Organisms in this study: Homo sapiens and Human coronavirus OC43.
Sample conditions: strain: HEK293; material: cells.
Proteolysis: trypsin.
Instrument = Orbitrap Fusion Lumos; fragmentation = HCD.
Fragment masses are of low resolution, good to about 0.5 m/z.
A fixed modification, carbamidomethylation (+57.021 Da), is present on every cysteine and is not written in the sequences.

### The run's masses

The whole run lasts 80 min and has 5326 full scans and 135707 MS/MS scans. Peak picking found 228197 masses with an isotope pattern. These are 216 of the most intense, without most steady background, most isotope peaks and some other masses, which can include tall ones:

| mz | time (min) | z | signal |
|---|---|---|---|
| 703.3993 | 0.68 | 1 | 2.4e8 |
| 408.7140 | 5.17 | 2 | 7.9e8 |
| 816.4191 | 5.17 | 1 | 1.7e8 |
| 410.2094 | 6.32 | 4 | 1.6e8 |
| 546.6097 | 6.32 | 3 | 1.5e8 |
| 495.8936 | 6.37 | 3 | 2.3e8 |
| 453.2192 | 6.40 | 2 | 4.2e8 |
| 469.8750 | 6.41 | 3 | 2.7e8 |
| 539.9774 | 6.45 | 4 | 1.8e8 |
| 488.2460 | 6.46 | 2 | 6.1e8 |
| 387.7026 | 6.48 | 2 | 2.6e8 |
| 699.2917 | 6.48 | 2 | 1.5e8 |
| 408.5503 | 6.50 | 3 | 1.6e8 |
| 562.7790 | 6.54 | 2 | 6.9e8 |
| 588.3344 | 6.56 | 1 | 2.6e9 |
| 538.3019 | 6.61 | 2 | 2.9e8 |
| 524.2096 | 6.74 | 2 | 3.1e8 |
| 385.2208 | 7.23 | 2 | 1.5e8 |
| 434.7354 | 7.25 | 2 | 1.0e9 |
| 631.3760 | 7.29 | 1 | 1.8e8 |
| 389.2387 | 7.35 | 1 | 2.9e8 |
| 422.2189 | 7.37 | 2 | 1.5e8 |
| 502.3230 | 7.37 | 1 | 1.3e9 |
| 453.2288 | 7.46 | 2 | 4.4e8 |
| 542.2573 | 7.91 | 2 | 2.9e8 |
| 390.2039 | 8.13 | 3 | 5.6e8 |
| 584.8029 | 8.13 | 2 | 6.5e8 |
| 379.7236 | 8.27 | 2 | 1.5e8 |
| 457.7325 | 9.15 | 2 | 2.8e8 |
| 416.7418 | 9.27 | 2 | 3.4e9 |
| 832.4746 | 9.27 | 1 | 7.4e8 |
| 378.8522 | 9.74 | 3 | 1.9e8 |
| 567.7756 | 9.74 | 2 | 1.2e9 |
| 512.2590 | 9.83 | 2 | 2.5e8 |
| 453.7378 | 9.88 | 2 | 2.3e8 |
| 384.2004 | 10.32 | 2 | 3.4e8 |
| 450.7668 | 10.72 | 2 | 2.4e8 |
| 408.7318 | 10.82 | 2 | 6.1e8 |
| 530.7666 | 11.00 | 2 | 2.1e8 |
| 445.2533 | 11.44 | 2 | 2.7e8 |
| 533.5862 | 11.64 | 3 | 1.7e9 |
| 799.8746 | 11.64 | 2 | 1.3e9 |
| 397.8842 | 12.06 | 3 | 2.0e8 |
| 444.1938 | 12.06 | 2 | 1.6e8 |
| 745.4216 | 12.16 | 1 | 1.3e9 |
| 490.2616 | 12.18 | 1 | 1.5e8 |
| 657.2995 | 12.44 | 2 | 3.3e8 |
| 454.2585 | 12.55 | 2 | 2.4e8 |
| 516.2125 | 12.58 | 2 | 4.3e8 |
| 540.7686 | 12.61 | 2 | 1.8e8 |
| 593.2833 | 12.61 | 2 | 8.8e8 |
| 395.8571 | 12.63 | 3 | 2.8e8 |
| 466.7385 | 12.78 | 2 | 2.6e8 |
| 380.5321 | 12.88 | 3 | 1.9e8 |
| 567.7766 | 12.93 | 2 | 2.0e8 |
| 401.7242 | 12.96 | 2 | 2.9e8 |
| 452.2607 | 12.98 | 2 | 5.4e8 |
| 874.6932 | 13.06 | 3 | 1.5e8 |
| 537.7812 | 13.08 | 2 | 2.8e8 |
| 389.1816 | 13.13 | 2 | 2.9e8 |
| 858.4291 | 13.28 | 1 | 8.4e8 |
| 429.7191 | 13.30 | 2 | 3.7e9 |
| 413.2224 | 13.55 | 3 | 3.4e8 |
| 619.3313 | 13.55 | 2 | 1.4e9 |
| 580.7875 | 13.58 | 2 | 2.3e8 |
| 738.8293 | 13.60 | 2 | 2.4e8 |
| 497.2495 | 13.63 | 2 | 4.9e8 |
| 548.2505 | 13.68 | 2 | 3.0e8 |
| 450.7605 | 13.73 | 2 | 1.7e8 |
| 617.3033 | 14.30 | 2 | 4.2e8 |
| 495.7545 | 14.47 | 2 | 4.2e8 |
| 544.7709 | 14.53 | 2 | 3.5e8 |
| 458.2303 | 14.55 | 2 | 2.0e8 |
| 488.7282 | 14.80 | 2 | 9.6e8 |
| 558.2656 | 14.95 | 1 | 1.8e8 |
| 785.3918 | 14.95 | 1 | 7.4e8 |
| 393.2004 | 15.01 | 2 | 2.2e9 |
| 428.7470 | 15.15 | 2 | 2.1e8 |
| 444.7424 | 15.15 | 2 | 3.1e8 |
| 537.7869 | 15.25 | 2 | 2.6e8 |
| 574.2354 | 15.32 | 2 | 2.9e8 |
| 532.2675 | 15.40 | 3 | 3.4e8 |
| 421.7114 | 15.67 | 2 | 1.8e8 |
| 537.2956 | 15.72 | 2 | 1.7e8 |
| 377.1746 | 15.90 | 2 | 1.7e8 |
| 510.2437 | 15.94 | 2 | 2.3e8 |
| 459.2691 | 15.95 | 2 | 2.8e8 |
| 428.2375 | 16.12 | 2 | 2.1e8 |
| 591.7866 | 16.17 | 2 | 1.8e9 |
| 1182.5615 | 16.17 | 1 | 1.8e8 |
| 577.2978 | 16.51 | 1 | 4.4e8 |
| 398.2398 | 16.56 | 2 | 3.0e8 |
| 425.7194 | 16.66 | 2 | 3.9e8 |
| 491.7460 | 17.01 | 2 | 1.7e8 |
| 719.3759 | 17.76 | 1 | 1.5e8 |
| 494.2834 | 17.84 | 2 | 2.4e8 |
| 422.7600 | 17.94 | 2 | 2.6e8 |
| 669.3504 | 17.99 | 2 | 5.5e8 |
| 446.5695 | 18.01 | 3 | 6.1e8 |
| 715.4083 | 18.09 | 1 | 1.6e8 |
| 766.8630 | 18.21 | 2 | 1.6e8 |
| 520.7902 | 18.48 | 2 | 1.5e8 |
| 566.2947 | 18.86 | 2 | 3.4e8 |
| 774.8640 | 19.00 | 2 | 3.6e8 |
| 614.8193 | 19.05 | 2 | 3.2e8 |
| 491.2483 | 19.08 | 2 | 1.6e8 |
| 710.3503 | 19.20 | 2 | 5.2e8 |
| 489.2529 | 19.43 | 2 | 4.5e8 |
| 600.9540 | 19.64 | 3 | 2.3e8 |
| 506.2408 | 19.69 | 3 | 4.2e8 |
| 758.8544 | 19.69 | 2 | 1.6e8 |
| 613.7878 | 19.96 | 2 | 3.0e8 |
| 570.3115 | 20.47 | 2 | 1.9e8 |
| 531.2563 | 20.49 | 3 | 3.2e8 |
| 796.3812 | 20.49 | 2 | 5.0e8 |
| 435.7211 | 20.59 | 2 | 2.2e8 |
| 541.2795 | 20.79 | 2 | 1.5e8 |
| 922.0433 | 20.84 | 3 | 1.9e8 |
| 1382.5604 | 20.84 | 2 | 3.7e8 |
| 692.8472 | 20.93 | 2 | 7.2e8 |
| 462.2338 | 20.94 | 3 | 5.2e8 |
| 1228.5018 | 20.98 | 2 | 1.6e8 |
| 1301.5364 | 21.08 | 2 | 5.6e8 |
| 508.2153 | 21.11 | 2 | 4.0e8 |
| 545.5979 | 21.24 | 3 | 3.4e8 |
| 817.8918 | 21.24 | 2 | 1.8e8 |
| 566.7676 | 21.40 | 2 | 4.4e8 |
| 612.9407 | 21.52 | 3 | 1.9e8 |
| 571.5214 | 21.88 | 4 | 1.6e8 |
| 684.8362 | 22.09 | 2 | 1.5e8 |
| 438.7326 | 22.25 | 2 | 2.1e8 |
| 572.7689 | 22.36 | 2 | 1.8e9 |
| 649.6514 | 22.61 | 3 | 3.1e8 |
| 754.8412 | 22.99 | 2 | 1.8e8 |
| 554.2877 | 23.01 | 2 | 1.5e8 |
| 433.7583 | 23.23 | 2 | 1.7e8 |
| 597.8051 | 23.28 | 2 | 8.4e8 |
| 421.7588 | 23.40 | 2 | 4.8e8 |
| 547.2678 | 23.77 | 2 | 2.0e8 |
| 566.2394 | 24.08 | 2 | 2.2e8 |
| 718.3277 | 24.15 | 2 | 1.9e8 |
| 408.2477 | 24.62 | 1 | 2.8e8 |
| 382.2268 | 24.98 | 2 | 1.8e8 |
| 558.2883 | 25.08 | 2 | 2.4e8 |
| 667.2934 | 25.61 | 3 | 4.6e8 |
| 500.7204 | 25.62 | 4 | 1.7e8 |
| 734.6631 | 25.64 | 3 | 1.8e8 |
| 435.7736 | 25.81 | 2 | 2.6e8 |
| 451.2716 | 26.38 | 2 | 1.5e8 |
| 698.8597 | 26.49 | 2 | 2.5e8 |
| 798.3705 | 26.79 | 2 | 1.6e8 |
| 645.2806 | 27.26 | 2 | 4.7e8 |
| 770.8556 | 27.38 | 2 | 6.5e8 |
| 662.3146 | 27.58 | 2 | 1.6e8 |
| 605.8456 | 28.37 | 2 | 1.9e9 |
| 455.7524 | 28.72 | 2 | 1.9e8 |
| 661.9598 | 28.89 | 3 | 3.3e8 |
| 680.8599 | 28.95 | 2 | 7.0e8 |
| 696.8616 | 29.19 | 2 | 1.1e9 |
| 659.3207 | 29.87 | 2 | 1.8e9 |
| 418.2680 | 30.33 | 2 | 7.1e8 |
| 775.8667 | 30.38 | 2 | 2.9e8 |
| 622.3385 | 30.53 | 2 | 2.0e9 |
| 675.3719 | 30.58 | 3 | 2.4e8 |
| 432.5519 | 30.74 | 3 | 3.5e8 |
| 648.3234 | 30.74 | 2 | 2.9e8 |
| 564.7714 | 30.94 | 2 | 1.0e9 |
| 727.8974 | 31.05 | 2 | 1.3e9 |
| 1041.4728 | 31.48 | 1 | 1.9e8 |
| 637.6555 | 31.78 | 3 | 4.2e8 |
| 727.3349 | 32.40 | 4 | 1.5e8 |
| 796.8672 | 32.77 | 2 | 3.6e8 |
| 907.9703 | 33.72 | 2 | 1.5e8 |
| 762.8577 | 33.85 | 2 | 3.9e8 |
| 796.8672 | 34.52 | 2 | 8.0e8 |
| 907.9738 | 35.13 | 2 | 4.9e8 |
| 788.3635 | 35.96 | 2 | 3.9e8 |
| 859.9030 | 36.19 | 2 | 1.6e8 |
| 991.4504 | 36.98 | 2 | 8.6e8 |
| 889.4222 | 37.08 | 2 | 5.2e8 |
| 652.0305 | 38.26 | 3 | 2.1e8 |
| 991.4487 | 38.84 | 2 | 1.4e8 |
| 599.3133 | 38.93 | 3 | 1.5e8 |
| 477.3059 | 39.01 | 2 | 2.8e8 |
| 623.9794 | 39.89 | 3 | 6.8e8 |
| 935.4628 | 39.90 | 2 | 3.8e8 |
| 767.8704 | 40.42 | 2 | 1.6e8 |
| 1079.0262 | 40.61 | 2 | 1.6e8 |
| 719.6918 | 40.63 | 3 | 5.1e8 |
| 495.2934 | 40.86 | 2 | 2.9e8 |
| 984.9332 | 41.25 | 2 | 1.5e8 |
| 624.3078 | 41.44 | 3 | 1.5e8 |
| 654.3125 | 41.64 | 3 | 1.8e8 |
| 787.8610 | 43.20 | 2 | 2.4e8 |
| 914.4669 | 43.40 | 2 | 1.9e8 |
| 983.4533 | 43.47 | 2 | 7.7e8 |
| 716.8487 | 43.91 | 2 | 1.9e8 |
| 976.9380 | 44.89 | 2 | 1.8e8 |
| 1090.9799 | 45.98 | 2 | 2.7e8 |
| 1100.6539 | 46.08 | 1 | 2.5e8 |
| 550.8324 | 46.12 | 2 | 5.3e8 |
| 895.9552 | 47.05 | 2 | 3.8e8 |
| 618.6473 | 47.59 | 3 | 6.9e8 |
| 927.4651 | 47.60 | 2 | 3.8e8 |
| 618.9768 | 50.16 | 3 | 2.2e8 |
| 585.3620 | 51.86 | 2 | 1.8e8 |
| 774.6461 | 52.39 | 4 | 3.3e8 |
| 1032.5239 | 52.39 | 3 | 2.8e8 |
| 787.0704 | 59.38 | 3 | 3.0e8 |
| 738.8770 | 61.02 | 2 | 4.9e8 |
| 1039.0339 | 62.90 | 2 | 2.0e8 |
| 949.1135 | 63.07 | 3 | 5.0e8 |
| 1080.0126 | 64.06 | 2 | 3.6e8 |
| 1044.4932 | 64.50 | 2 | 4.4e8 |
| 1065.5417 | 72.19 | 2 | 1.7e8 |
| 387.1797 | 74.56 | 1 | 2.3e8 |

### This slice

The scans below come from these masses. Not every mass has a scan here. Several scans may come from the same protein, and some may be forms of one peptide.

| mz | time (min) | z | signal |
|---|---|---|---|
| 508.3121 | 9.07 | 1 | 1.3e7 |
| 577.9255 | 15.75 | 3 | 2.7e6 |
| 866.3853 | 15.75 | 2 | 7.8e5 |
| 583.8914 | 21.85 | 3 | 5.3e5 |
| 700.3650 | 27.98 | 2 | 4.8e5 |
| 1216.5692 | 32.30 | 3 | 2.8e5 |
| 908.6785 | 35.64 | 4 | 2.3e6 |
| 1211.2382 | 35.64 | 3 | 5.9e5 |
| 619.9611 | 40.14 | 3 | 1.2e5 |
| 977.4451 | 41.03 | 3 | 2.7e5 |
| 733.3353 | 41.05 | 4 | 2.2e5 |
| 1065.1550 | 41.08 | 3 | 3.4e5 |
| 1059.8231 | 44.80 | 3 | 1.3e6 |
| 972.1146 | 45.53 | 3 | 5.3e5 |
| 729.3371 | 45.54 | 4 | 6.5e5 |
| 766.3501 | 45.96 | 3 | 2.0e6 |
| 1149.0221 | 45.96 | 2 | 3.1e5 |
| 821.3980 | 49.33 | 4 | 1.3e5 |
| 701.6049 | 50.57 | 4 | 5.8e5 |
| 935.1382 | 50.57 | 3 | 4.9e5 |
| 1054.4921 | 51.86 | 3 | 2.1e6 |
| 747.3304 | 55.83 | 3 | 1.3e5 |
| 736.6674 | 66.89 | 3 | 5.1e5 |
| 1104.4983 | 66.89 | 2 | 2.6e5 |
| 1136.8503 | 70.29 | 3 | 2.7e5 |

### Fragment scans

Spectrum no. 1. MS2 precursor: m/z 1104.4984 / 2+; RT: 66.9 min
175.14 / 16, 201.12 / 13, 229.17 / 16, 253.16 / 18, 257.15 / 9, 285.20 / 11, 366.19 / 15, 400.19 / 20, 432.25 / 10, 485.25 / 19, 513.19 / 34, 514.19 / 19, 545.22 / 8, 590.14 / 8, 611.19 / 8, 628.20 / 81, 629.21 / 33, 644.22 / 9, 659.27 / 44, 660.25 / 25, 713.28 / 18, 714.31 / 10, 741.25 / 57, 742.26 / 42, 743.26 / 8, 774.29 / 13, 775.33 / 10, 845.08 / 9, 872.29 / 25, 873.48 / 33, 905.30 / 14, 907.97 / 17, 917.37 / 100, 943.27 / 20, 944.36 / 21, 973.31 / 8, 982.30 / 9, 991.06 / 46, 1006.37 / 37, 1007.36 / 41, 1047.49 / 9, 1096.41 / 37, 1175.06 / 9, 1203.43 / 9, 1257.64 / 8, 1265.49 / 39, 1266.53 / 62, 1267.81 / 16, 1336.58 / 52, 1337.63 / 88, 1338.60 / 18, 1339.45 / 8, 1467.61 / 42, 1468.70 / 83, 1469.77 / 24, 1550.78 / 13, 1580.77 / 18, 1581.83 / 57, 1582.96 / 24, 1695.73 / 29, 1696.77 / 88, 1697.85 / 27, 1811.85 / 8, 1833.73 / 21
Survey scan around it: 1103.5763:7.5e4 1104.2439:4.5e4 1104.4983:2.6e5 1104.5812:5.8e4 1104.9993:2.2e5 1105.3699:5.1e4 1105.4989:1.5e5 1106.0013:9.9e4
Assigned peaks: {"y(1) +R": 175.14, "y(3) +QE": 432.25, "y(4) +L": 545.22, "y(5) +N": 659.27, "y(6) +D": 774.29, "y(7) +M": 905.30, "y(8) +T": 1006.37, "y(10) +CV": 1265.49, "y(11) +A": 1336.58, "y(12) +M": 1467.61, "y(13) +L": 1580.77, "y(14) +D": 1695.73, "y(15) 2+ +H": 917.37, "b(2) +DI": 229.17, "b(4) +FH": 513.19, "b(5) +D": 628.20, "b(6) +L": 741.25, "b(7) +M": 872.29, "b(8) +A": 943.27, "y(15)-H2O 2+": 907.97, "b(5)-NH3": 611.19, "a(2)": 201.12, "a(4)": 485.25, "a(6)": 713.28, "p-NH3 2+": 1096.41, "b(5) 13C": 629.21, "y(5) 13C": 660.25}
First choice: DIFHDLMACVTMDNLQER
Confidence: 99%
Protein: SLIT-ROBO Rho GTPase-activating protein 2 (SRGAP2, O75044)

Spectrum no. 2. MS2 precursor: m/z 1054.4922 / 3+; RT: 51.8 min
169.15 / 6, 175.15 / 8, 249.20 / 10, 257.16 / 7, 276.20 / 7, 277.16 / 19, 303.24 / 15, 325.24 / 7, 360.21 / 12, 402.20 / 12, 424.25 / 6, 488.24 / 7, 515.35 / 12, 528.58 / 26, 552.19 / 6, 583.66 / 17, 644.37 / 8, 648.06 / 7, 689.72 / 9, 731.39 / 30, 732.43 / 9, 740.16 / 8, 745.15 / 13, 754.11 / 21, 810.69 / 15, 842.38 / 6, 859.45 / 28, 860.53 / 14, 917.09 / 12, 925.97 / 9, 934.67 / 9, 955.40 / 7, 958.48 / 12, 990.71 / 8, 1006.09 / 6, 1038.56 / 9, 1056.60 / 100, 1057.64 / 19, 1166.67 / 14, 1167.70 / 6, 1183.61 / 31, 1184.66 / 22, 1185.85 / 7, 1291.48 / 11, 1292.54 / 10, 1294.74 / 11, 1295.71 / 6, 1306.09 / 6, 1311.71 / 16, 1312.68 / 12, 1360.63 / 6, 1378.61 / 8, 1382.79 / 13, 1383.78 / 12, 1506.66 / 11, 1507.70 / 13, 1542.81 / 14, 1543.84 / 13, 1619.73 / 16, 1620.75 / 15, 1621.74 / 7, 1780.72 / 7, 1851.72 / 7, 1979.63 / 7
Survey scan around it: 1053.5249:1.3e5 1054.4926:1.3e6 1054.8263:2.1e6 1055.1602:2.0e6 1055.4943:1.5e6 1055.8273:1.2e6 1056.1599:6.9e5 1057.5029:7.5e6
Assigned peaks: {"y(1) +R": 175.15, "y(2) +Q": 303.24, "y(3) +V": 402.20, "y(4) +L": 515.35, "y(5) +E": 644.37, "y(6) +S": 731.39, "y(7) +Q": 859.45, "y(8) +V": 958.48, "y(9) 2+ +P": 528.58, "y(10) +Q": 1183.61, "y(11) +Q": 1311.71, "y(12) +A": 1382.79, "y(13) +C": 1542.81, "y(23) 2+": 1306.09, "y(26) 2+ +EFQ": 1507.70, "b(2) +FE": 277.16, "b(3) +F": 424.25, "b(4) +Q": 552.19, "b(5) 2+ +P": 325.24, "b(11)": 1291.48, "b(12) +S": 1378.61, "b(12) 2+": 689.72, "b(13) +Q": 1506.66, "b(13) 2+": 754.11, "b(14) +L": 1619.73, "b(14) 2+": 810.69, "b(16) 2+ +CA": 925.97, "y(7)-NH3": 842.38, "y(9)-NH3": 1038.56, "y(10)-NH3": 1166.67, "y(11)-NH3": 1294.74, "b(16)-H2O 2+": 917.09, "a(2)": 249.20, "y(6) 13C": 732.43, "y(7) 13C": 860.53, "y(10)-NH3 13C": 1167.70, "y(10) 13C": 1184.66, "b(11) 13C": 1292.54, "y(11)-NH3 13C": 1295.71, "y(11) 13C": 1312.68, "y(12) 13C": 1383.78, "y(13) 13C": 1543.84, "b(14) 13C": 1620.75}
First choice: FEFQPHMGDMASQLCAQQPVQSELVQR
Confidence: 99%
Protein: SLIT-ROBO Rho GTPase-activating protein 2 (SRGAP2, O75044) (or a close relative)

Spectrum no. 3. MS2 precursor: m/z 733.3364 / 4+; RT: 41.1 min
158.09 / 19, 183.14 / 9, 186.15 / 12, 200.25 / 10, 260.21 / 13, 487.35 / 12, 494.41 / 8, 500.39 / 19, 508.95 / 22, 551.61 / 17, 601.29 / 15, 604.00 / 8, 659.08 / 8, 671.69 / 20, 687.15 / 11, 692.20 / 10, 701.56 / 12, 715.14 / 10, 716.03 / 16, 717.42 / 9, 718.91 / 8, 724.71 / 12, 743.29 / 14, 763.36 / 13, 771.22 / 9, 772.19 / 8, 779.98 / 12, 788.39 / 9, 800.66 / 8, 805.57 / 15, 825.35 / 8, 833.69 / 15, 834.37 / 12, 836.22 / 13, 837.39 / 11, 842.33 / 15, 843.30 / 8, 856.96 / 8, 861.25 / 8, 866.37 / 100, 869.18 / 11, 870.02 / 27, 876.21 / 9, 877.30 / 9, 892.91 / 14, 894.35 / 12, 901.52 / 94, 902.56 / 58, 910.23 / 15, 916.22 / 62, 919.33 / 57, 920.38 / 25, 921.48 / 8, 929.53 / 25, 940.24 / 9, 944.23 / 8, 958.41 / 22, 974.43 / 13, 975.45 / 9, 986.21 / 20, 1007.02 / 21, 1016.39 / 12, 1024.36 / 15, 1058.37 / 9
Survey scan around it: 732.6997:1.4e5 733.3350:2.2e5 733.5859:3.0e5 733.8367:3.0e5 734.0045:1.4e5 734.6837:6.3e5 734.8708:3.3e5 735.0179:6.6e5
Assigned peaks: {"y(2) +LK": 260.21, "y(5) +AGV": 487.35, "y(13) 2+": 716.03, "y(14) 2+ +Q": 779.98, "y(16) 2+ +GD": 866.37, "y(17) 2+ +A": 901.52, "y(18) 2+ +L": 958.41, "y(25) 3+": 916.22, "b(2) +NA": 186.15, "b(8)": 919.33, "b(9) +P": 1016.39, "b(9) 2+": 508.95, "a(2)": 158.09, "b(13) 2+ or y(7)": 687.15, "b(8) 13C": 920.38}
First choice: NAFERGEDPLAGDQNDHDM[Oxidation]DSIAGVLK
Confidence: 99%
Protein: SLIT-ROBO Rho GTPase-activating protein 2 (SRGAP2, O75044)

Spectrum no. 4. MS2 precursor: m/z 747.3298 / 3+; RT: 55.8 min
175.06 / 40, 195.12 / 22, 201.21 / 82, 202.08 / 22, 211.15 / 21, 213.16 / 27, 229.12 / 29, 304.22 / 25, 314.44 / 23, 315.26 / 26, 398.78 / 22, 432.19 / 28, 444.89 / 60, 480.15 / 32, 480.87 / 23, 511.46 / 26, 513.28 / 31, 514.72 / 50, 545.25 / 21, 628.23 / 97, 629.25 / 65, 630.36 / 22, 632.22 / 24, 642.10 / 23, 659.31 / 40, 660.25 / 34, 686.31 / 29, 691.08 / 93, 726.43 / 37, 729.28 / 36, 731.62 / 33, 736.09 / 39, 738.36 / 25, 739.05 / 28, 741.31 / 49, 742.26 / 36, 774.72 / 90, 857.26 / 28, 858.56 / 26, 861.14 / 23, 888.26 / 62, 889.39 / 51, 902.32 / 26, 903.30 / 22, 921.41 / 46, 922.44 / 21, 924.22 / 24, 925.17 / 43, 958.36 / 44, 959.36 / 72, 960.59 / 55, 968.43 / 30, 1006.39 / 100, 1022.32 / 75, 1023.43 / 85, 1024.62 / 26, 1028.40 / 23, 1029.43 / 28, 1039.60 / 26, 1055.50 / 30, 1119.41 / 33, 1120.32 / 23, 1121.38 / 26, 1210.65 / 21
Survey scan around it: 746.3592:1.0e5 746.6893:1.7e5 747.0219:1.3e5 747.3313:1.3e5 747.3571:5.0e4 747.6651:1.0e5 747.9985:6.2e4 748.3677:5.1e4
Against scan 1, this peptide measures about 31.99 Da heavier. Recurring here: that scan's b(2), b(4), b(5), y(1), y(3), y(4) and y(5).
Assigned peaks: {"y(1) +R": 175.06, "y(2) +E": 304.22, "y(3) +Q": 432.19, "y(4) +L": 545.25, "y(5) +N": 659.31, "y(7) +M[Oxidation]D": 921.41, "y(8) +T": 1022.32, "y(9) +V": 1121.38, "y(16) 2+": 1006.39, "b(2) +DI": 229.12, "b(4) +FH": 513.28, "b(5) +D": 628.23, "b(7) +LM[Oxidation]": 888.26, "b(7) 2+": 444.89, "b(8) +A": 959.36, "b(8) 2+": 480.15, "b(9) +C": 1119.41, "y(10)-H2O 2+": 632.22, "b(2)-H2O": 211.15, "a(2)": 201.21, "y(7) 13C": 922.44, "b(9) 13C": 1120.32}
First choice: DIFHDLM[Oxidation]ACVTM[Oxidation]DNLQER
Confidence: 99%
Protein: SLIT-ROBO Rho GTPase-activating protein 2 (SRGAP2, O75044)

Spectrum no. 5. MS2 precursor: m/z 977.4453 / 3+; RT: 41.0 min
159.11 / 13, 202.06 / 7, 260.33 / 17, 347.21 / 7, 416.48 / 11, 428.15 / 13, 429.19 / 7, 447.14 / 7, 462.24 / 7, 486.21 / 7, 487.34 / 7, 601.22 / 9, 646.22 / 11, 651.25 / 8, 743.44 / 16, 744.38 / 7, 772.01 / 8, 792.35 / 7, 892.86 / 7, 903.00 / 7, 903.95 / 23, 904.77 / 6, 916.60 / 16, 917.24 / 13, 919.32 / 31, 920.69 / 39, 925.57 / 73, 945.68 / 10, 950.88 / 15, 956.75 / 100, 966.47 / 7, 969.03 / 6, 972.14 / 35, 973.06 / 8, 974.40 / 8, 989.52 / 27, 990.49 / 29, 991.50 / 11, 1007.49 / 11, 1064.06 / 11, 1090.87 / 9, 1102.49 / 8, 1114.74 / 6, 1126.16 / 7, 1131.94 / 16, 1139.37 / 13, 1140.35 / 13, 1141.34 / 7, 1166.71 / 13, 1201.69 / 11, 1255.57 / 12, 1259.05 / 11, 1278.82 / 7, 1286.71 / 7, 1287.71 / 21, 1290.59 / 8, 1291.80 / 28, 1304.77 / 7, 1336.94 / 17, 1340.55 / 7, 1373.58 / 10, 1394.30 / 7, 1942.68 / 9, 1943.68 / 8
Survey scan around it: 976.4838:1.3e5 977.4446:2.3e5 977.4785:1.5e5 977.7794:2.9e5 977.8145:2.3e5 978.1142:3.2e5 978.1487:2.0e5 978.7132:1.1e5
Same neutral mass as scan 3, in a different charge state and at about the same time. Shared peaks include scan 3's b(8), y(2) and y(5).
Assigned peaks: {"y(2) +LK": 260.33, "y(4) +GV": 416.48, "y(5) +A": 487.34, "y(11)": 1201.69, "y(20) 2+": 1064.06, "y(25) 2+": 1373.58, "b(4)": 462.24, "b(8)": 919.32, "b(24) 2+": 1286.71, "y(24)-H2O 2+": 1290.59}
First choice: NAFERGEDPLAGDQNDHDM[Oxidation]DSIAGVLK
Confidence: 90%
Protein: SLIT-ROBO Rho GTPase-activating protein 2 (SRGAP2, O75044)

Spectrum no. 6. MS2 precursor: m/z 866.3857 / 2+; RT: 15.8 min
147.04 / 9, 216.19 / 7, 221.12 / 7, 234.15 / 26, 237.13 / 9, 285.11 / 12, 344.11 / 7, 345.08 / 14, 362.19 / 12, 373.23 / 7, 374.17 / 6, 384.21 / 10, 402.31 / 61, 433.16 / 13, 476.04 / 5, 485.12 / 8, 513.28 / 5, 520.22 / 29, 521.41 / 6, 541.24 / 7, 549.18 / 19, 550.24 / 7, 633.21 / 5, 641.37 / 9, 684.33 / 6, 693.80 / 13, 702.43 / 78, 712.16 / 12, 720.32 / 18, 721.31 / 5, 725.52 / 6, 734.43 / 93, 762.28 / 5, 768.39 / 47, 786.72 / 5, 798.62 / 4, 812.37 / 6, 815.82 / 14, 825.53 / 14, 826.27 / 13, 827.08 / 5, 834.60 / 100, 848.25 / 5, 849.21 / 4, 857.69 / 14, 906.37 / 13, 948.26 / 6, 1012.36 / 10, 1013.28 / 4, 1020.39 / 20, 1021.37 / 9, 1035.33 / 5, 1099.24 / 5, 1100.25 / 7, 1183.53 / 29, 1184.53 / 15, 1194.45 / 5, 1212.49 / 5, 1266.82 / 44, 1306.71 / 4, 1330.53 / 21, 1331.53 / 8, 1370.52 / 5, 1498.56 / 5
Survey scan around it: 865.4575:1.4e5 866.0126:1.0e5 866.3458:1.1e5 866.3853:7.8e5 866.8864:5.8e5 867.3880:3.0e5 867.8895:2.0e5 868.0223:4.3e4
Assigned peaks: {"y(1) +K": 147.04, "y(2) +S": 234.15, "y(3) +Q": 362.19, "y(4) +A": 433.16, "y(5) +S": 520.22, "y(6) +I": 633.21, "y(7) +S": 720.32, "y(9) +AD": 906.37, "y(10) +N": 1020.39, "y(11) +Y": 1183.53, "y(12) +M[Oxidation]": 1330.53, "y(13) 2+ +H": 734.43, "y(14) 2+ +Y": 815.82, "b(3) +TYH": 402.31, "b(4) +M[Oxidation]": 549.18, "b(5) +Y": 712.16, "b(6) +N": 826.27, "b(8) +AD": 1012.36, "b(9) +S": 1099.24, "b(10) +I": 1212.49, "b(12) +SA": 1370.52, "b(13) +Q": 1498.56, "y(2)-H2O": 216.19, "y(3)-H2O": 344.11, "y(3)-NH3": 345.08, "b(3)-H2O": 384.21, "b(10)-H2O": 1194.45, "b(11)-H2O 2+": 641.37, "a(2)": 237.13, "a(5)": 684.33, "y(5) 13C": 521.41, "b(4) 13C": 550.24, "y(7) 13C": 721.31, "b(6) 13C": 827.08, "b(8) 13C": 1013.28, "y(10) 13C": 1021.37, "y(11) 13C": 1184.53, "y(12) 13C": 1331.53}
First choice: TYHM[Oxidation]YNADSISAQSK
Confidence: 99%
Protein: SLIT-ROBO Rho GTPase-activating protein 2 (SRGAP2, O75044) (or a close relative)

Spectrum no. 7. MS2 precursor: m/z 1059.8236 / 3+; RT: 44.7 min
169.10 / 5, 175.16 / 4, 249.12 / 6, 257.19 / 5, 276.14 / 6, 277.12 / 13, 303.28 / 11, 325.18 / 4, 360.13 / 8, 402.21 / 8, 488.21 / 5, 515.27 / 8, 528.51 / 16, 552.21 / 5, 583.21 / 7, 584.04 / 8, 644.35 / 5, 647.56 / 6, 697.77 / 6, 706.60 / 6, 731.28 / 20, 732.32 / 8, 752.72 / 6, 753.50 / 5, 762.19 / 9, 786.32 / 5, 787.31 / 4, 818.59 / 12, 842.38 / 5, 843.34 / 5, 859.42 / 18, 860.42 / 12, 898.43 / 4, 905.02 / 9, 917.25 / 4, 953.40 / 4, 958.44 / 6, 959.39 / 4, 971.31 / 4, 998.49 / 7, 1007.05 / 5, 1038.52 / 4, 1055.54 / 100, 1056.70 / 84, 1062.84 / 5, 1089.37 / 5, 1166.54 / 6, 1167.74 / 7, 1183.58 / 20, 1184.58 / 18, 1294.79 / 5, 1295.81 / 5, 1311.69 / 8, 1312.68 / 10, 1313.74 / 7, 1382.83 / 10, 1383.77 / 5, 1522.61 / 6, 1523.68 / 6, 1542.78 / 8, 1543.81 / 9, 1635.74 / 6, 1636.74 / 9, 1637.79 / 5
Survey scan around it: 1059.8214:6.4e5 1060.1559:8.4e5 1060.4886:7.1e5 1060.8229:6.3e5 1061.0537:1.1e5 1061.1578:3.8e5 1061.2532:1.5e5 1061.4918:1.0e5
Relative to scan 2, the neutral mass is about 15.99 Da heavier. The peaks in common include scan 2's y(6), y(7), y(8), y(9) 2+, y(10), y(11), y(12) and y(13). Moved by the same mass, divided by the ion's charge: that scan's b(12) 2+ to 697.77, b(13) to 1522.61, b(13) 2+ to 762.19, b(14) to 1635.74, b(14) 2+ to 818.59.
Assigned peaks: {"y(1) +R": 175.16, "y(2) +Q": 303.28, "y(3) +V": 402.21, "y(4) +L": 515.27, "y(5) +E": 644.35, "y(6) +S": 731.28, "y(7) +Q": 859.42, "y(8) +V": 958.44, "y(9) +P": 1055.54, "y(9) 2+": 528.51, "y(10) +Q": 1183.58, "y(11) +Q": 1311.69, "y(12) +A": 1382.83, "y(13) +C": 1542.78, "b(2) +FE": 277.12, "b(4) +FQ": 552.21, "b(6) +PH": 786.32, "b(7) +M": 917.25, "b(9) +GD": 1089.37, "b(12) 2+ +M[Oxidation]AS": 697.77, "b(13) +Q": 1522.61, "b(13) 2+": 762.19, "b(14) +L": 1635.74, "b(14) 2+": 818.59, "b(15) 2+ +C": 898.43, "y(7)-NH3": 842.38, "y(9)-NH3": 1038.52, "y(10)-NH3": 1166.54, "b(13)-H2O 2+": 752.72, "a(2)": 249.12, "y(6) 13C": 732.32, "y(7) 13C": 860.42, "y(8) 13C": 959.39, "y(9) 13C": 1056.70, "y(10) 13C": 1184.58, "y(12) 13C": 1383.77, "b(13) 13C": 1523.68, "y(13) 13C": 1543.81}
First choice: FEFQPHMGDM[Oxidation]ASQLCAQQPVQSELVQR
Confidence: 95%
Protein: SLIT-ROBO Rho GTPase-activating protein 2 (SRGAP2, O75044) (or a close relative)

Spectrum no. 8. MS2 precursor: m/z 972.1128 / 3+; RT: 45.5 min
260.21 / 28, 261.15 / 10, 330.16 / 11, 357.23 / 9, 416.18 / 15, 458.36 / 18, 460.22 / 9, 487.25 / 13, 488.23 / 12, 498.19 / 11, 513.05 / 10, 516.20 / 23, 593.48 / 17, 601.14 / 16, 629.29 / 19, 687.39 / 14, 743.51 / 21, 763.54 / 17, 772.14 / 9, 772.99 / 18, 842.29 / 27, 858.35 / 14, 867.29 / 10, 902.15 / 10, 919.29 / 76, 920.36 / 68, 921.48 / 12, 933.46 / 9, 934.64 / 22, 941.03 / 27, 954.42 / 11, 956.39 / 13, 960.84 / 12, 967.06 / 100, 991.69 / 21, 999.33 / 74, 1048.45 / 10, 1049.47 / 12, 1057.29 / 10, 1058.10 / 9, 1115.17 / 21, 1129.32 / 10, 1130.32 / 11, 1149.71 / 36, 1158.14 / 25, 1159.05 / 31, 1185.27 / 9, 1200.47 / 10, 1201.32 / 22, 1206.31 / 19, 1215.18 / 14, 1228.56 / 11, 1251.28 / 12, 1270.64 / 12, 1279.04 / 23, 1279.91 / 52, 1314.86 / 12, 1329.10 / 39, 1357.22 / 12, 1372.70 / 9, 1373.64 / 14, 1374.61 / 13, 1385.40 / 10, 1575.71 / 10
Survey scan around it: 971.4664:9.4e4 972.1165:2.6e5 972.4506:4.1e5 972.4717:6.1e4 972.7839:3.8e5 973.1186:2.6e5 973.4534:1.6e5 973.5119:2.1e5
Against scan 5, this peptide measures about 16.00 Da lighter. Recurring here: that scan's b(8), y(2), y(4) and y(5).
Assigned peaks: {"y(2) +LK": 260.21, "y(4) +GV": 416.18, "y(5) +A": 487.25, "y(7) +SI": 687.39, "y(9) +MD": 933.46, "y(10) +D": 1048.45, "y(11) 2+ +H": 593.48, "y(14) 2+ +QND": 772.14, "y(16) 2+ +GD": 858.35, "b(8)": 919.29, "b(8) 2+": 460.22, "b(11) +PLA": 1200.47, "b(12) 2+ +G": 629.29, "b(13) +D": 1372.70, "b(18) 2+": 991.69, "b(19) 2+ +M": 1057.29, "b(20) 3+ +D": 743.51, "b(21) 2+ +S": 1158.14, "b(9)-NH3": 999.33, "b(11) 2+ or b(5)-NH3": 601.14}
First choice: NAFERGEDPLAGDQNDHDMDSIAGVLK
Confidence: 99%
Protein: SLIT-ROBO Rho GTPase-activating protein 2 (SRGAP2, O75044)

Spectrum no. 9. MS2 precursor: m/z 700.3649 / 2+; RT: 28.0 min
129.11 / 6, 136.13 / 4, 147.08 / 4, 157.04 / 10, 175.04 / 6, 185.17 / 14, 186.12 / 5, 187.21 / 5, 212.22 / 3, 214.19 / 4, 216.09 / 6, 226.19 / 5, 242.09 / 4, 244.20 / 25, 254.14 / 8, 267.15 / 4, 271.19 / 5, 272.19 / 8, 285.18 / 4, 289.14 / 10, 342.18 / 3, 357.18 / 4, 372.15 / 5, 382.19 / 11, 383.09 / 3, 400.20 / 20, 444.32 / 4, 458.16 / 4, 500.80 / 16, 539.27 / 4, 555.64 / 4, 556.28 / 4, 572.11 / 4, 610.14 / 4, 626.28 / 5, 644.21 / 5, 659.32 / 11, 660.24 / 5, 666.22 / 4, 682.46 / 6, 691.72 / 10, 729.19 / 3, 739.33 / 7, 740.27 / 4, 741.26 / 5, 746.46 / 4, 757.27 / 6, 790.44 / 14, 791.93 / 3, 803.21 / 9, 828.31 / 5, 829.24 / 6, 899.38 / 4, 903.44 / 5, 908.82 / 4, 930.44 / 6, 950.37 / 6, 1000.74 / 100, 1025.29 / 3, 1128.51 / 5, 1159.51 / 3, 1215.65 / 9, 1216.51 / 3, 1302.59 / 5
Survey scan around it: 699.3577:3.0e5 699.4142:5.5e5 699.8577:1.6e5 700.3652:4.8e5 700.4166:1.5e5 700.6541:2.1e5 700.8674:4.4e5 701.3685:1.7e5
Assigned peaks: {"y(1) +K": 147.08, "y(3) +LP": 357.18, "y(4) +S": 444.32, "y(6) +SQ": 659.32, "y(7) +M": 790.44, "y(8) +I": 903.44, "y(9) +P": 1000.74, "y(9) 2+": 500.80, "y(11) +SQ": 1215.65, "b(2) +PS": 185.17, "b(3) +S": 272.19, "b(4) +Q": 400.20, "b(7) +PIM": 741.26, "b(8) +S": 828.31, "y(1)-H2O": 129.11, "y(2)-H2O": 226.19, "b(3)-H2O": 254.14, "b(4)-H2O": 382.19, "a(2)": 157.04, "a(4)": 372.15, "y(2) or a(3)": 244.20, "p-H2O 2+": 691.72, "y(6) 13C": 660.24, "y(11) 13C": 1216.51}
First choice: PSSQPIMSQSLPK
Confidence: 99%
Protein: SLIT-ROBO Rho GTPase-activating protein 2 (SRGAP2, O75044)

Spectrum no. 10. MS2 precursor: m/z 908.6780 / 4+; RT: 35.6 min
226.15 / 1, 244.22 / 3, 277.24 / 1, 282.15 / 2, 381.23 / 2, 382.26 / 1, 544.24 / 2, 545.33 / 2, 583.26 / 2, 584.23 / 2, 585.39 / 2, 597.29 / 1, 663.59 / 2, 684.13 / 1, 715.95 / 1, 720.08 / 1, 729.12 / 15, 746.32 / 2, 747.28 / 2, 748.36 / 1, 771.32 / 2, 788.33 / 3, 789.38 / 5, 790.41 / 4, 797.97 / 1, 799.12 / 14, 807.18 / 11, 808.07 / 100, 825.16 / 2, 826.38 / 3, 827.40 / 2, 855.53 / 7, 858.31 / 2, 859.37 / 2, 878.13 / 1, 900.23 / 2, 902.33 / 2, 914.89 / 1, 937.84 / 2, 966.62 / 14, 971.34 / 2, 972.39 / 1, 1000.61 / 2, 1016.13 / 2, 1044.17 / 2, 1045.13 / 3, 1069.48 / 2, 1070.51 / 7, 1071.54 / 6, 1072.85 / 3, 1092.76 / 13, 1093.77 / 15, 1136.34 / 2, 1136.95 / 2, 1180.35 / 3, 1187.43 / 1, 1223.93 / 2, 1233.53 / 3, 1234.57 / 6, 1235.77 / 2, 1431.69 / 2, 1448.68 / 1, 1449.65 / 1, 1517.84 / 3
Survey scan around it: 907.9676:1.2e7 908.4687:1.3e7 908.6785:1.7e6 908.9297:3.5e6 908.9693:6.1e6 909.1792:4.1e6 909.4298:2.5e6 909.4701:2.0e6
Assigned peaks: {"y(2) +PK": 244.22, "y(21) 3+": 729.12, "y(32) 3+": 1069.48, "b(9)": 858.31, "y(21) 2+ or b(33) 3+": 1092.76}
First choice: SDSHGLSSSLTDSSSPGVGASCRPSSQPIMSQSLPK
Confidence: 90%
Protein: SLIT-ROBO Rho GTPase-activating protein 2 (SRGAP2, O75044)

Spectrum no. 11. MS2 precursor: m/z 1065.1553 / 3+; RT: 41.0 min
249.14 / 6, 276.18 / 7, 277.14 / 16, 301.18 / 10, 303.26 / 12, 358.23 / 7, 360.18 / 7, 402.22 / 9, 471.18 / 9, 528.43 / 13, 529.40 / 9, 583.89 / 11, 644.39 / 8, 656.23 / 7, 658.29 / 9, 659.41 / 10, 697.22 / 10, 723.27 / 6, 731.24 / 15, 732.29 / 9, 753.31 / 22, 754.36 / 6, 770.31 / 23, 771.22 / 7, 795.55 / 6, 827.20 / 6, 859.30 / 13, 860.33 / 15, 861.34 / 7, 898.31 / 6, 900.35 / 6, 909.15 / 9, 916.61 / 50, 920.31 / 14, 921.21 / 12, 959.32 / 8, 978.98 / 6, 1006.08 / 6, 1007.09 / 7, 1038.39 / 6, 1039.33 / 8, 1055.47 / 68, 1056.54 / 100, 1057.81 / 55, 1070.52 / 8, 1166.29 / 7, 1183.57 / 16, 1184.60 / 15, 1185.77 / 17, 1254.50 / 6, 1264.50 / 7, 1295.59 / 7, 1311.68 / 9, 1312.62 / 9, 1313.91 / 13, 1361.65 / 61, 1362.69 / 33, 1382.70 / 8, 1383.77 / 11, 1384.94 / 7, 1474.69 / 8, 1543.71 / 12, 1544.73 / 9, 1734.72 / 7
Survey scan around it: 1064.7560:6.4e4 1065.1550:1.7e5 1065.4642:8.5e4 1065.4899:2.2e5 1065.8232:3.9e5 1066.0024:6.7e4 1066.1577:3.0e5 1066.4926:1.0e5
Relative to scan 7, this peptide measures about 16.00 Da heavier. Shared peaks include that scan's y(5), y(6), y(7), y(9), y(9) 2+, y(10), y(11) and y(12).
Assigned peaks: {"y(2) +QR": 303.26, "y(3) +V": 402.22, "y(5) +EL": 644.39, "y(6) +S": 731.24, "y(7) +Q": 859.30, "y(9) +PV": 1055.47, "y(9) 2+": 528.43, "y(10) +Q": 1183.57, "y(11) +Q": 1311.68, "y(11) 2+": 656.23, "y(12) +A": 1382.70, "b(2) +FE": 277.14, "b(17) 2+": 1006.08, "y(9)-NH3": 1038.39, "y(23)-H2O 2+": 1312.62, "a(2)": 249.14}
First choice: FEFQPHM[Oxidation]GDM[Oxidation]ASQLCAQQPVQSELVQR
Confidence: 90%
Protein: SLIT-ROBO Rho GTPase-activating protein 2 (SRGAP2, O75044) (or a close relative)

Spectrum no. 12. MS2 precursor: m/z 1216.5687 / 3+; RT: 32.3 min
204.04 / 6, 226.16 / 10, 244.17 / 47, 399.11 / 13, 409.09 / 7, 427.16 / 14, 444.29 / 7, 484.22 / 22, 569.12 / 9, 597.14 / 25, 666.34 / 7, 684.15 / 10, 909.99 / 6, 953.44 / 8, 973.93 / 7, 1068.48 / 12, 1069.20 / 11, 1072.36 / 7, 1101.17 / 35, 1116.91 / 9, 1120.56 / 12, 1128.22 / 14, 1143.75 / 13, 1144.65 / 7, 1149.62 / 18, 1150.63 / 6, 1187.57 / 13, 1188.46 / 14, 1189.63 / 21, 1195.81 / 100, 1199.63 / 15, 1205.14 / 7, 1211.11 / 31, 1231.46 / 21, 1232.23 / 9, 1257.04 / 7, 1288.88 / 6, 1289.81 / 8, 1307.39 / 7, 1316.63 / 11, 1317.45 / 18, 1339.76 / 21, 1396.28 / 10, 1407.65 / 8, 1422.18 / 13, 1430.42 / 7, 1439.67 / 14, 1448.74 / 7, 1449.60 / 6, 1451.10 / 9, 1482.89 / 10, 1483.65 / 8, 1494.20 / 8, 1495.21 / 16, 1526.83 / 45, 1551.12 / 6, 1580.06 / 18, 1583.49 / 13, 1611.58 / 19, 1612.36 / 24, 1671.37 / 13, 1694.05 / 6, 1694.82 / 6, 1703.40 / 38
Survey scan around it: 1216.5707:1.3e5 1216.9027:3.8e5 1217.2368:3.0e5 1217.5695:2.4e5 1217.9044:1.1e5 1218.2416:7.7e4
Assigned peaks: {"y(2) +PK": 244.17, "y(4) +SL": 444.29, "y(16) 2+": 909.99, "y(18) 2+ +GA": 973.93, "y(25) 2+": 1288.88, "y(28) 2+ +SLT": 1439.67, "y(29) 2+ +S": 1482.89, "y(32) 2+ +GLS": 1611.58, "y(33) 3+ +H": 1120.56, "b(4)": 427.16, "b(5) +G": 484.22, "b(6) +L": 597.14, "b(11)": 1072.36, "b(15)": 1448.74, "b(23) 2+": 1116.91, "b(27) 2+": 1316.63, "b(30) 2+ +PIM[Oxidation]": 1495.21, "y(2)-H2O": 226.16, "b(4)-H2O": 409.09, "b(7)-H2O": 666.34, "b(10)-H2O": 953.44, "b(12) or y(23) 2+": 1187.57, "y(24) 2+ or y(11)": 1231.46, "b(15) 13C": 1449.60}
First choice: SDSHGLSSSLTDSSSPGVGASCRPSSQPIM[Oxidation]SQSLPK
Confidence: 99%
Protein: SLIT-ROBO Rho GTPase-activating protein 2 (SRGAP2, O75044)

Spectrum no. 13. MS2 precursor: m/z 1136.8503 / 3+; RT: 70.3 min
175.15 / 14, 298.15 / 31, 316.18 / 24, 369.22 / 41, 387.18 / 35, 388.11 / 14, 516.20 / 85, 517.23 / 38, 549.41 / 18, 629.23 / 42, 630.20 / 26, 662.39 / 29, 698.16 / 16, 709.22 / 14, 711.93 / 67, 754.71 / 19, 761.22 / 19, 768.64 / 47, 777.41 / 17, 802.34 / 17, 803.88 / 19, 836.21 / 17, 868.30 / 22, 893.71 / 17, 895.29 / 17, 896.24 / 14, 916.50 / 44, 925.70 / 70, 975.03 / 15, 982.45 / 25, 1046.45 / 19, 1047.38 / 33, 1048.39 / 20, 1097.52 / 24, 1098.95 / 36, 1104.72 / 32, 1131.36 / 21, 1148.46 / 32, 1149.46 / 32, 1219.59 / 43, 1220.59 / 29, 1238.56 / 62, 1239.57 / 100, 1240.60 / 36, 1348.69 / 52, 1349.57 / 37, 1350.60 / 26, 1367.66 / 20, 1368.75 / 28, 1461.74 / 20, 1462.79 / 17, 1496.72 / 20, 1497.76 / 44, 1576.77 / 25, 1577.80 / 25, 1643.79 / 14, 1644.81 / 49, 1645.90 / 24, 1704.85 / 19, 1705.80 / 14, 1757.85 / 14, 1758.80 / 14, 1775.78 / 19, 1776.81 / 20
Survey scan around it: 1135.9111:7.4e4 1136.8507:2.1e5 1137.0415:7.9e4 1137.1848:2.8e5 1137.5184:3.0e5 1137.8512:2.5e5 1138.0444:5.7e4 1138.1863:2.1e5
Assigned peaks: {"y(1) +R": 175.15, "y(7)": 802.34, "y(8) +N": 916.50, "y(9) +M": 1047.38, "y(10) +T": 1148.46, "y(11) +A": 1219.59, "y(12) +E": 1348.69, "y(13) +I": 1461.74, "y(14) +D": 1576.77, "y(15) +Q": 1704.85, "y(16) +A": 1775.78, "y(22) 2+": 1238.56, "b(6)": 836.21, "b(26) 2+": 1496.72, "y(16)-H2O": 1757.85, "b(8)-H3PO4": 982.45, "b(9)-H3PO4": 1097.52, "b(9)-H3PO4 2+": 549.41, "b(11)-H3PO4 2+": 662.39, "b(12)-H3PO4 2+": 711.93, "b(13)-H3PO4 2+": 768.64, "b(14)-H3PO4 2+": 803.88, "b(15)-H3PO4 2+": 868.30, "b(16)-H3PO4 2+": 925.70, "b(18)-H3PO4 2+ or b(28)-H3PO4 3+": 1046.45, "y(9) 13C": 1048.39, "y(11) 13C": 1220.59, "y(12) 13C": 1349.57, "y(13) 13C": 1462.79, "y(14) 13C": 1577.80, "y(15) 13C": 1705.80, "y(16)-H2O 13C": 1758.80, "y(16) 13C": 1776.81}
First choice: S[Phospho]FNNHRPM[Oxidation]DPEVIAQDIEATMNSALNELR
Confidence: 95%
Protein: SLIT-ROBO Rho GTPase-activating protein 2 (SRGAP2, O75044)

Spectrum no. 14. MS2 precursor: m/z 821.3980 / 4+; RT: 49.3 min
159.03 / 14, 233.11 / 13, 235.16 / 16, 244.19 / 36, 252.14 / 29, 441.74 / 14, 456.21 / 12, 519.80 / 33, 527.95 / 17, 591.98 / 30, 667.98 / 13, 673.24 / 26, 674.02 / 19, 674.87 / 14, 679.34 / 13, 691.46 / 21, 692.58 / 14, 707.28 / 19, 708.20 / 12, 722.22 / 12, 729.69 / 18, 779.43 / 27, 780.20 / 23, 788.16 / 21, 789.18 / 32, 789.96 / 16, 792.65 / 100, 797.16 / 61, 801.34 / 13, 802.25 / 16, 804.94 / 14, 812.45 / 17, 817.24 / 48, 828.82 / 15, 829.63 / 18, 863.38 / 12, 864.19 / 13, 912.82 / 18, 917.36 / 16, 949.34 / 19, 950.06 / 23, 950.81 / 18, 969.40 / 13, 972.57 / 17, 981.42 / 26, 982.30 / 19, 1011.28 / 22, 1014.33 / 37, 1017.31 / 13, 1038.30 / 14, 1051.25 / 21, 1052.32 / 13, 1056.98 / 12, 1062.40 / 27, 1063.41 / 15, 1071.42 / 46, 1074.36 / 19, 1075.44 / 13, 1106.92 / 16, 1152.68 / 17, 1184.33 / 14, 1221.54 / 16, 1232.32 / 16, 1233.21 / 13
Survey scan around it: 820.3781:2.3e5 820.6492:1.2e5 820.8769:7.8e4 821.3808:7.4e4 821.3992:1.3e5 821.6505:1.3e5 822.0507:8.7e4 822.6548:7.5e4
Assigned peaks: {"y(2) +PK": 244.19, "y(7) 2+": 441.74, "y(8) +V": 981.42, "y(9) +G": 1038.30, "y(9) 2+": 519.80, "y(15) 2+": 863.38, "y(16) 2+ +V": 912.82, "y(17) 2+ +I": 969.40, "y(18) 2+ +Y": 1051.25, "y(21) 2+ +PHQ": 1232.32, "y(27) 3+": 1011.28, "b(2) +HN": 252.14, "b(7)": 707.28, "b(9) +IP": 917.36, "b(10) 2+ +H": 527.95, "b(11) 2+ +Q": 591.98, "b(12) 2+ +Y": 673.24, "b(14) 2+ +IV": 779.43, "b(22) 3+": 801.34, "b(2)-NH3": 235.16, "y(21)-H3PO4 3+ or y(20) 3+": 789.18, "p-H3PO4 4+": 797.16, "p-H2O 4+": 817.24, "y(8) 13C": 982.30}
First choice: HNGIDGLIPHQYIVVQDTEDGVVERSS[Phospho]PK
Confidence: 85%
Competing matches: HNGIDGLIPHQYIVVQDTEDGVVERS[Phospho]SPK (prob. 10%)
The fragments leave the site open.
Protein: SLIT-ROBO Rho GTPase-activating protein 2 (SRGAP2, O75044)

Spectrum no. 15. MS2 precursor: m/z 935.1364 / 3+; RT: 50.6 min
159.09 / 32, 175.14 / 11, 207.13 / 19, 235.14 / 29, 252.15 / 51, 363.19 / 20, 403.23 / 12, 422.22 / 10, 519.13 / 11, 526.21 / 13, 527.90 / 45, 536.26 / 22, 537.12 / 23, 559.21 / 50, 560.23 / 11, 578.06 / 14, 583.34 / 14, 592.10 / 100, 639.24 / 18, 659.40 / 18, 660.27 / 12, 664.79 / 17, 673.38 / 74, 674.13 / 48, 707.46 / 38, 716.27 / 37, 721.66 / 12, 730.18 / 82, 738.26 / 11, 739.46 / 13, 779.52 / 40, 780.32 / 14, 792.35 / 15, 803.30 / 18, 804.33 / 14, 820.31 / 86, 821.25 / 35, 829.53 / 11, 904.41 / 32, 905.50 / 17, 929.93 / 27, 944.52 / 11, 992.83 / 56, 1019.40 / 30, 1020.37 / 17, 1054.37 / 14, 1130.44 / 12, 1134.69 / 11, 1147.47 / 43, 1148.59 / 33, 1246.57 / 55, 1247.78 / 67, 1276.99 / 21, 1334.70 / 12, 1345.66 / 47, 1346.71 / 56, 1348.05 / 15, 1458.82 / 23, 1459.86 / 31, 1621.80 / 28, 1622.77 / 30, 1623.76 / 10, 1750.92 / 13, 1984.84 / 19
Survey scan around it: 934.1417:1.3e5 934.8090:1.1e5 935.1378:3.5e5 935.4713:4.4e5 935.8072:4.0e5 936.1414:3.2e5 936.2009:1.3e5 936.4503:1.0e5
Relative to scan 14, this peptide measures about 479.18 Da lighter. The peaks in common include that scan's b(2), b(7), b(10) 2+, b(11) 2+ and b(14) 2+. Shifted by that mass, divided by the ion's charge: that scan's y(9) to 559.21 (y(5) here), y(21) 2+ to 992.83 (y(17) 2+ here).
Assigned peaks: {"y(1) +R": 175.14, "y(3) +VE": 403.23, "y(5) +GV": 559.21, "y(7) +ED": 803.30, "y(8) +T": 904.41, "y(9) +D": 1019.40, "y(10) +Q": 1147.47, "y(11) +V": 1246.57, "y(14) +YIV": 1621.80, "y(17) 2+ +PHQ": 992.83, "y(23) 2+": 1276.99, "b(2) +HN": 252.15, "b(4) +GI": 422.22, "b(5) +D": 537.12, "b(7) +GL": 707.46, "b(8) +I": 820.31, "b(10) +PH": 1054.37, "b(10) 2+": 527.90, "b(11) 2+ +Q": 592.10, "b(14) 2+ +YIV": 779.52, "y(10)-NH3": 1130.44, "b(2)-NH3": 235.14, "b(5)-H2O": 519.13, "a(8)": 792.35, "y(12) 2+ or b(12) 2+": 673.38, "y(13) 2+ or b(13) 2+": 730.18, "y(12) or b(12)": 1345.66, "y(13) or b(13)": 1458.82, "y(5) 13C": 560.23, "b(8) 13C": 821.25, "y(8) 13C": 905.50, "y(9) 13C": 1020.37, "y(10) 13C": 1148.59, "y(14) 13C": 1622.77}
First choice: HNGIDGLIPHQYIVVQDTEDGVVER
Confidence: 99%
Protein: SLIT-ROBO Rho GTPase-activating protein 2 (SRGAP2, O75044)

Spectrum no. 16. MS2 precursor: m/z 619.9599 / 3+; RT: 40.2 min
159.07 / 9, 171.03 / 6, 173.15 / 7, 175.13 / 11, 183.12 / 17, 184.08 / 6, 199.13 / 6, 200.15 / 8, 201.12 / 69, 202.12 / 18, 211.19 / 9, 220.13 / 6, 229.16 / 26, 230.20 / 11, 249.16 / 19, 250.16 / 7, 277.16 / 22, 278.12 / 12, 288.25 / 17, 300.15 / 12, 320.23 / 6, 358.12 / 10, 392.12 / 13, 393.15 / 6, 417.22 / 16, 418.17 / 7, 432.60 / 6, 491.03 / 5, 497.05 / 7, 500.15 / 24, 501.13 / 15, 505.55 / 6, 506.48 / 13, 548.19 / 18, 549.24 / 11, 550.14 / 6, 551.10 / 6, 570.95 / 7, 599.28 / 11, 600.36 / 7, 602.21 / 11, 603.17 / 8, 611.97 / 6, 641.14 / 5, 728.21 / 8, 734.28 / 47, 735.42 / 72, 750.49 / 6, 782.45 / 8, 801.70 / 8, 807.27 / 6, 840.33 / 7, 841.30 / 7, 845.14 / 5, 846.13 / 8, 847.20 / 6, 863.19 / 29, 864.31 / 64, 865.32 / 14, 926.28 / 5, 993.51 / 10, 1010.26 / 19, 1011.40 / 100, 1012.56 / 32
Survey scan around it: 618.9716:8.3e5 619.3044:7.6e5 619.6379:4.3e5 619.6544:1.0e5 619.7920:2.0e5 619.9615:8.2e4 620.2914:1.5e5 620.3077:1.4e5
Assigned peaks: no ion series assigned
First choice: no peptide assigned

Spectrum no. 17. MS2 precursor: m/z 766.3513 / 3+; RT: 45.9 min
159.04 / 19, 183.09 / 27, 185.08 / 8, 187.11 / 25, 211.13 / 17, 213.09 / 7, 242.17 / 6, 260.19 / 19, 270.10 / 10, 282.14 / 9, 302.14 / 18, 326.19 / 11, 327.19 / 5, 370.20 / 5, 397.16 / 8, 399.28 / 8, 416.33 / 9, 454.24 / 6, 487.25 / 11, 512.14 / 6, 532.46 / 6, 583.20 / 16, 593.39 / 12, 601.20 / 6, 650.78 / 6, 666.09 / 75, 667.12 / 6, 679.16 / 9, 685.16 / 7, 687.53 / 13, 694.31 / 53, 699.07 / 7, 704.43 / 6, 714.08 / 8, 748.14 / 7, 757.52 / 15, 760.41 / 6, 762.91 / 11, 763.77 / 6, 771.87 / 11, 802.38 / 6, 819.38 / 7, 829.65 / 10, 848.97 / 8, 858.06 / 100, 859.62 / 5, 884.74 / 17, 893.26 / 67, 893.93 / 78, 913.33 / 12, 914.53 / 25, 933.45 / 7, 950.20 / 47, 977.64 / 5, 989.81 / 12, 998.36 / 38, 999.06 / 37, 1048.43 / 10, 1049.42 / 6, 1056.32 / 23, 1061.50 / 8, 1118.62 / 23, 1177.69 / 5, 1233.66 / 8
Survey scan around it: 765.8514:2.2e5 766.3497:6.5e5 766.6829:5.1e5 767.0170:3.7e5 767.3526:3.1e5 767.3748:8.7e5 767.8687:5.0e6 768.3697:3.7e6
Relative to scan 8, the neutral mass is about 617.28 Da lighter. Recurring here: scan 8's y(4), y(5), y(7), y(9), y(10), y(11) 2+, y(14) 2+ and y(16) 2+. Moved by the same mass: that scan's b(8) to 302.14 (b(3) here), b(11) to 583.20 (b(6) here).
Assigned peaks: {"y(2) +LK": 260.19, "y(4) +GV": 416.33, "y(5) +A": 487.25, "y(7) +SI": 687.53, "y(8) +D": 802.38, "y(9) +M": 933.45, "y(10) +D": 1048.43, "y(11) 2+ +H": 593.39, "y(12) 2+ +D": 650.78, "y(14) 2+ +QN": 771.87, "y(15) 2+ +D": 829.65, "y(16) 2+ +G": 858.06, "y(17) 2+ +A": 893.26, "y(18) 2+ +L": 950.20, "y(19) 2+ +P": 998.36, "y(19) 3+": 666.09, "y(20) 2+ +D": 1056.32, "y(20) 3+": 704.43, "b(2) +GE": 187.11, "b(3) +D": 302.14, "b(5) +PL": 512.14, "b(6) +A": 583.20, "y(2)-H2O": 242.17, "y(14)-H2O 2+": 762.91, "a(2)": 159.04, "b(4) or y(4)-NH3": 399.28, "p-H2O 3+": 760.41, "y(10) 13C": 1049.42}
First choice: GEDPLAGDQNDHDMDSIAGVLK
Confidence: 99%
Protein: SLIT-ROBO Rho GTPase-activating protein 2 (SRGAP2, O75044)

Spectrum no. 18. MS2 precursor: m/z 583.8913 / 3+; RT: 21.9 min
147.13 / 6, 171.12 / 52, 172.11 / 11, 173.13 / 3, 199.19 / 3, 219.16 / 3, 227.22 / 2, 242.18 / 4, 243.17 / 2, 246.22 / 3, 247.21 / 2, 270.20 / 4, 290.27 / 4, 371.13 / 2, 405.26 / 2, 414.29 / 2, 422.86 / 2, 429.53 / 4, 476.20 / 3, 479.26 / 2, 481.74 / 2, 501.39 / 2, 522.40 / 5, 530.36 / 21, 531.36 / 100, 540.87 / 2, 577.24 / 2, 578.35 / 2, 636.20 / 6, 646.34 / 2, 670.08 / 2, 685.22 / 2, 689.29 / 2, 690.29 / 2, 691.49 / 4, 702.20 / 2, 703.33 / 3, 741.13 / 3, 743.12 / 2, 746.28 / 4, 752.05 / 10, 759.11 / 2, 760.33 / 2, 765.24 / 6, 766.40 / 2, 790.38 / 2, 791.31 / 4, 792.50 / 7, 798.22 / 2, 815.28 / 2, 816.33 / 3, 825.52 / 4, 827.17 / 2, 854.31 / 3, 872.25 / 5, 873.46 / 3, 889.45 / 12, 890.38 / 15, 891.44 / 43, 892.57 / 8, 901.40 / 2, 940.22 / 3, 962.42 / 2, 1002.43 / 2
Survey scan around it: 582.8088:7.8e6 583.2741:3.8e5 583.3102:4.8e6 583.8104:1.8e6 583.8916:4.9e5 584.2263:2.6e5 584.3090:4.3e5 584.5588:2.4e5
Assigned peaks: {"y(2) +DR": 290.27, "y(3) +D": 405.26, "y(4) +A": 476.20, "y(5) +C": 636.20, "y(6) +E": 765.24, "b(7)": 872.25, "b(7)-H2O": 854.31, "y(6) 13C": 766.40}
First choice: ECCHGDLLECADDR
Confidence: 90%
Protein: Albumin (ALB, P02769, Bos taurus), a common contaminant

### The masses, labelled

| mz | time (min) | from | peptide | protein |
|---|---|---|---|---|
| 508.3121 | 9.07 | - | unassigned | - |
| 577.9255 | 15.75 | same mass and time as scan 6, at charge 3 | TYHM[Oxidation]YNADSISAQSK | SRGAP2 (or a close relative) |
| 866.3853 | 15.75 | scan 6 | TYHM[Oxidation]YNADSISAQSK | SRGAP2 (or a close relative) |
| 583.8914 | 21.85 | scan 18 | ECCHGDLLECADDR | ALB of Bos taurus, a contaminant |
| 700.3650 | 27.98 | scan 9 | PSSQPIMSQSLPK | SRGAP2 |
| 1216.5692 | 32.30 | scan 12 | SDSHGLSSSLTDSSSPGVGASCRPSSQPIM[Oxidation]SQSLPK | SRGAP2 |
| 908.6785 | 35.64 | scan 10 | SDSHGLSSSLTDSSSPGVGASCRPSSQPIMSQSLPK | SRGAP2 |
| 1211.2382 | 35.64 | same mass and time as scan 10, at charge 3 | SDSHGLSSSLTDSSSPGVGASCRPSSQPIMSQSLPK | SRGAP2 |
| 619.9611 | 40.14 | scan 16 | unassigned | - |
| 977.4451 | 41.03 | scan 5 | NAFERGEDPLAGDQNDHDM[Oxidation]DSIAGVLK | SRGAP2 |
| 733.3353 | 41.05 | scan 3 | NAFERGEDPLAGDQNDHDM[Oxidation]DSIAGVLK | SRGAP2 |
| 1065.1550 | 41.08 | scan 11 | FEFQPHM[Oxidation]GDM[Oxidation]ASQLCAQQPVQSELVQR | SRGAP2 (or a close relative) |
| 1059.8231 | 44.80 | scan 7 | FEFQPHMGDM[Oxidation]ASQLCAQQPVQSELVQR | SRGAP2 (or a close relative) |
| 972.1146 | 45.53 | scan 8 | NAFERGEDPLAGDQNDHDMDSIAGVLK | SRGAP2 |
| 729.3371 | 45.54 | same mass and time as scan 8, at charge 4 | NAFERGEDPLAGDQNDHDMDSIAGVLK | SRGAP2 |
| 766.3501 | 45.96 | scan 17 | GEDPLAGDQNDHDMDSIAGVLK | SRGAP2 |
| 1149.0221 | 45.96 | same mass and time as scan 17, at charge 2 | GEDPLAGDQNDHDMDSIAGVLK | SRGAP2 |
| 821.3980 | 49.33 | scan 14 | HNGIDGLIPHQYIVVQDTEDGVVERSS[Phospho]PK (site uncertain) | SRGAP2 |
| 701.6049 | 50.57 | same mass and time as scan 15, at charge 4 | HNGIDGLIPHQYIVVQDTEDGVVER | SRGAP2 |
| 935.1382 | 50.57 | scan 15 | HNGIDGLIPHQYIVVQDTEDGVVER | SRGAP2 |
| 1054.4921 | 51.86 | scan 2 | FEFQPHMGDMASQLCAQQPVQSELVQR | SRGAP2 (or a close relative) |
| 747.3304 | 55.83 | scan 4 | DIFHDLM[Oxidation]ACVTM[Oxidation]DNLQER | SRGAP2 |
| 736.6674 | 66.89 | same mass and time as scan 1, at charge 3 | DIFHDLMACVTMDNLQER | SRGAP2 |
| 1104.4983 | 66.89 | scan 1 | DIFHDLMACVTMDNLQER | SRGAP2 |
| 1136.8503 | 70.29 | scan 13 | S[Phospho]FNNHRPM[Oxidation]DPEVIAQDIEATMNSALNELR | SRGAP2 |

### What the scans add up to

- Scans 1, 2, 3, 4, 5, 6, 7, 8, 9, 10, 11, 12, 13, 14, 15 and 17: 10 peptides of SLIT-ROBO Rho GTPase-activating protein 2 (SRGAP2, O75044). These scans cover residues 166-180, 343-369, 540-566, 580-597, 770-798, 852-887 and 930-958 of its 1071 residues. 2 of the peptides could also come from a close relative.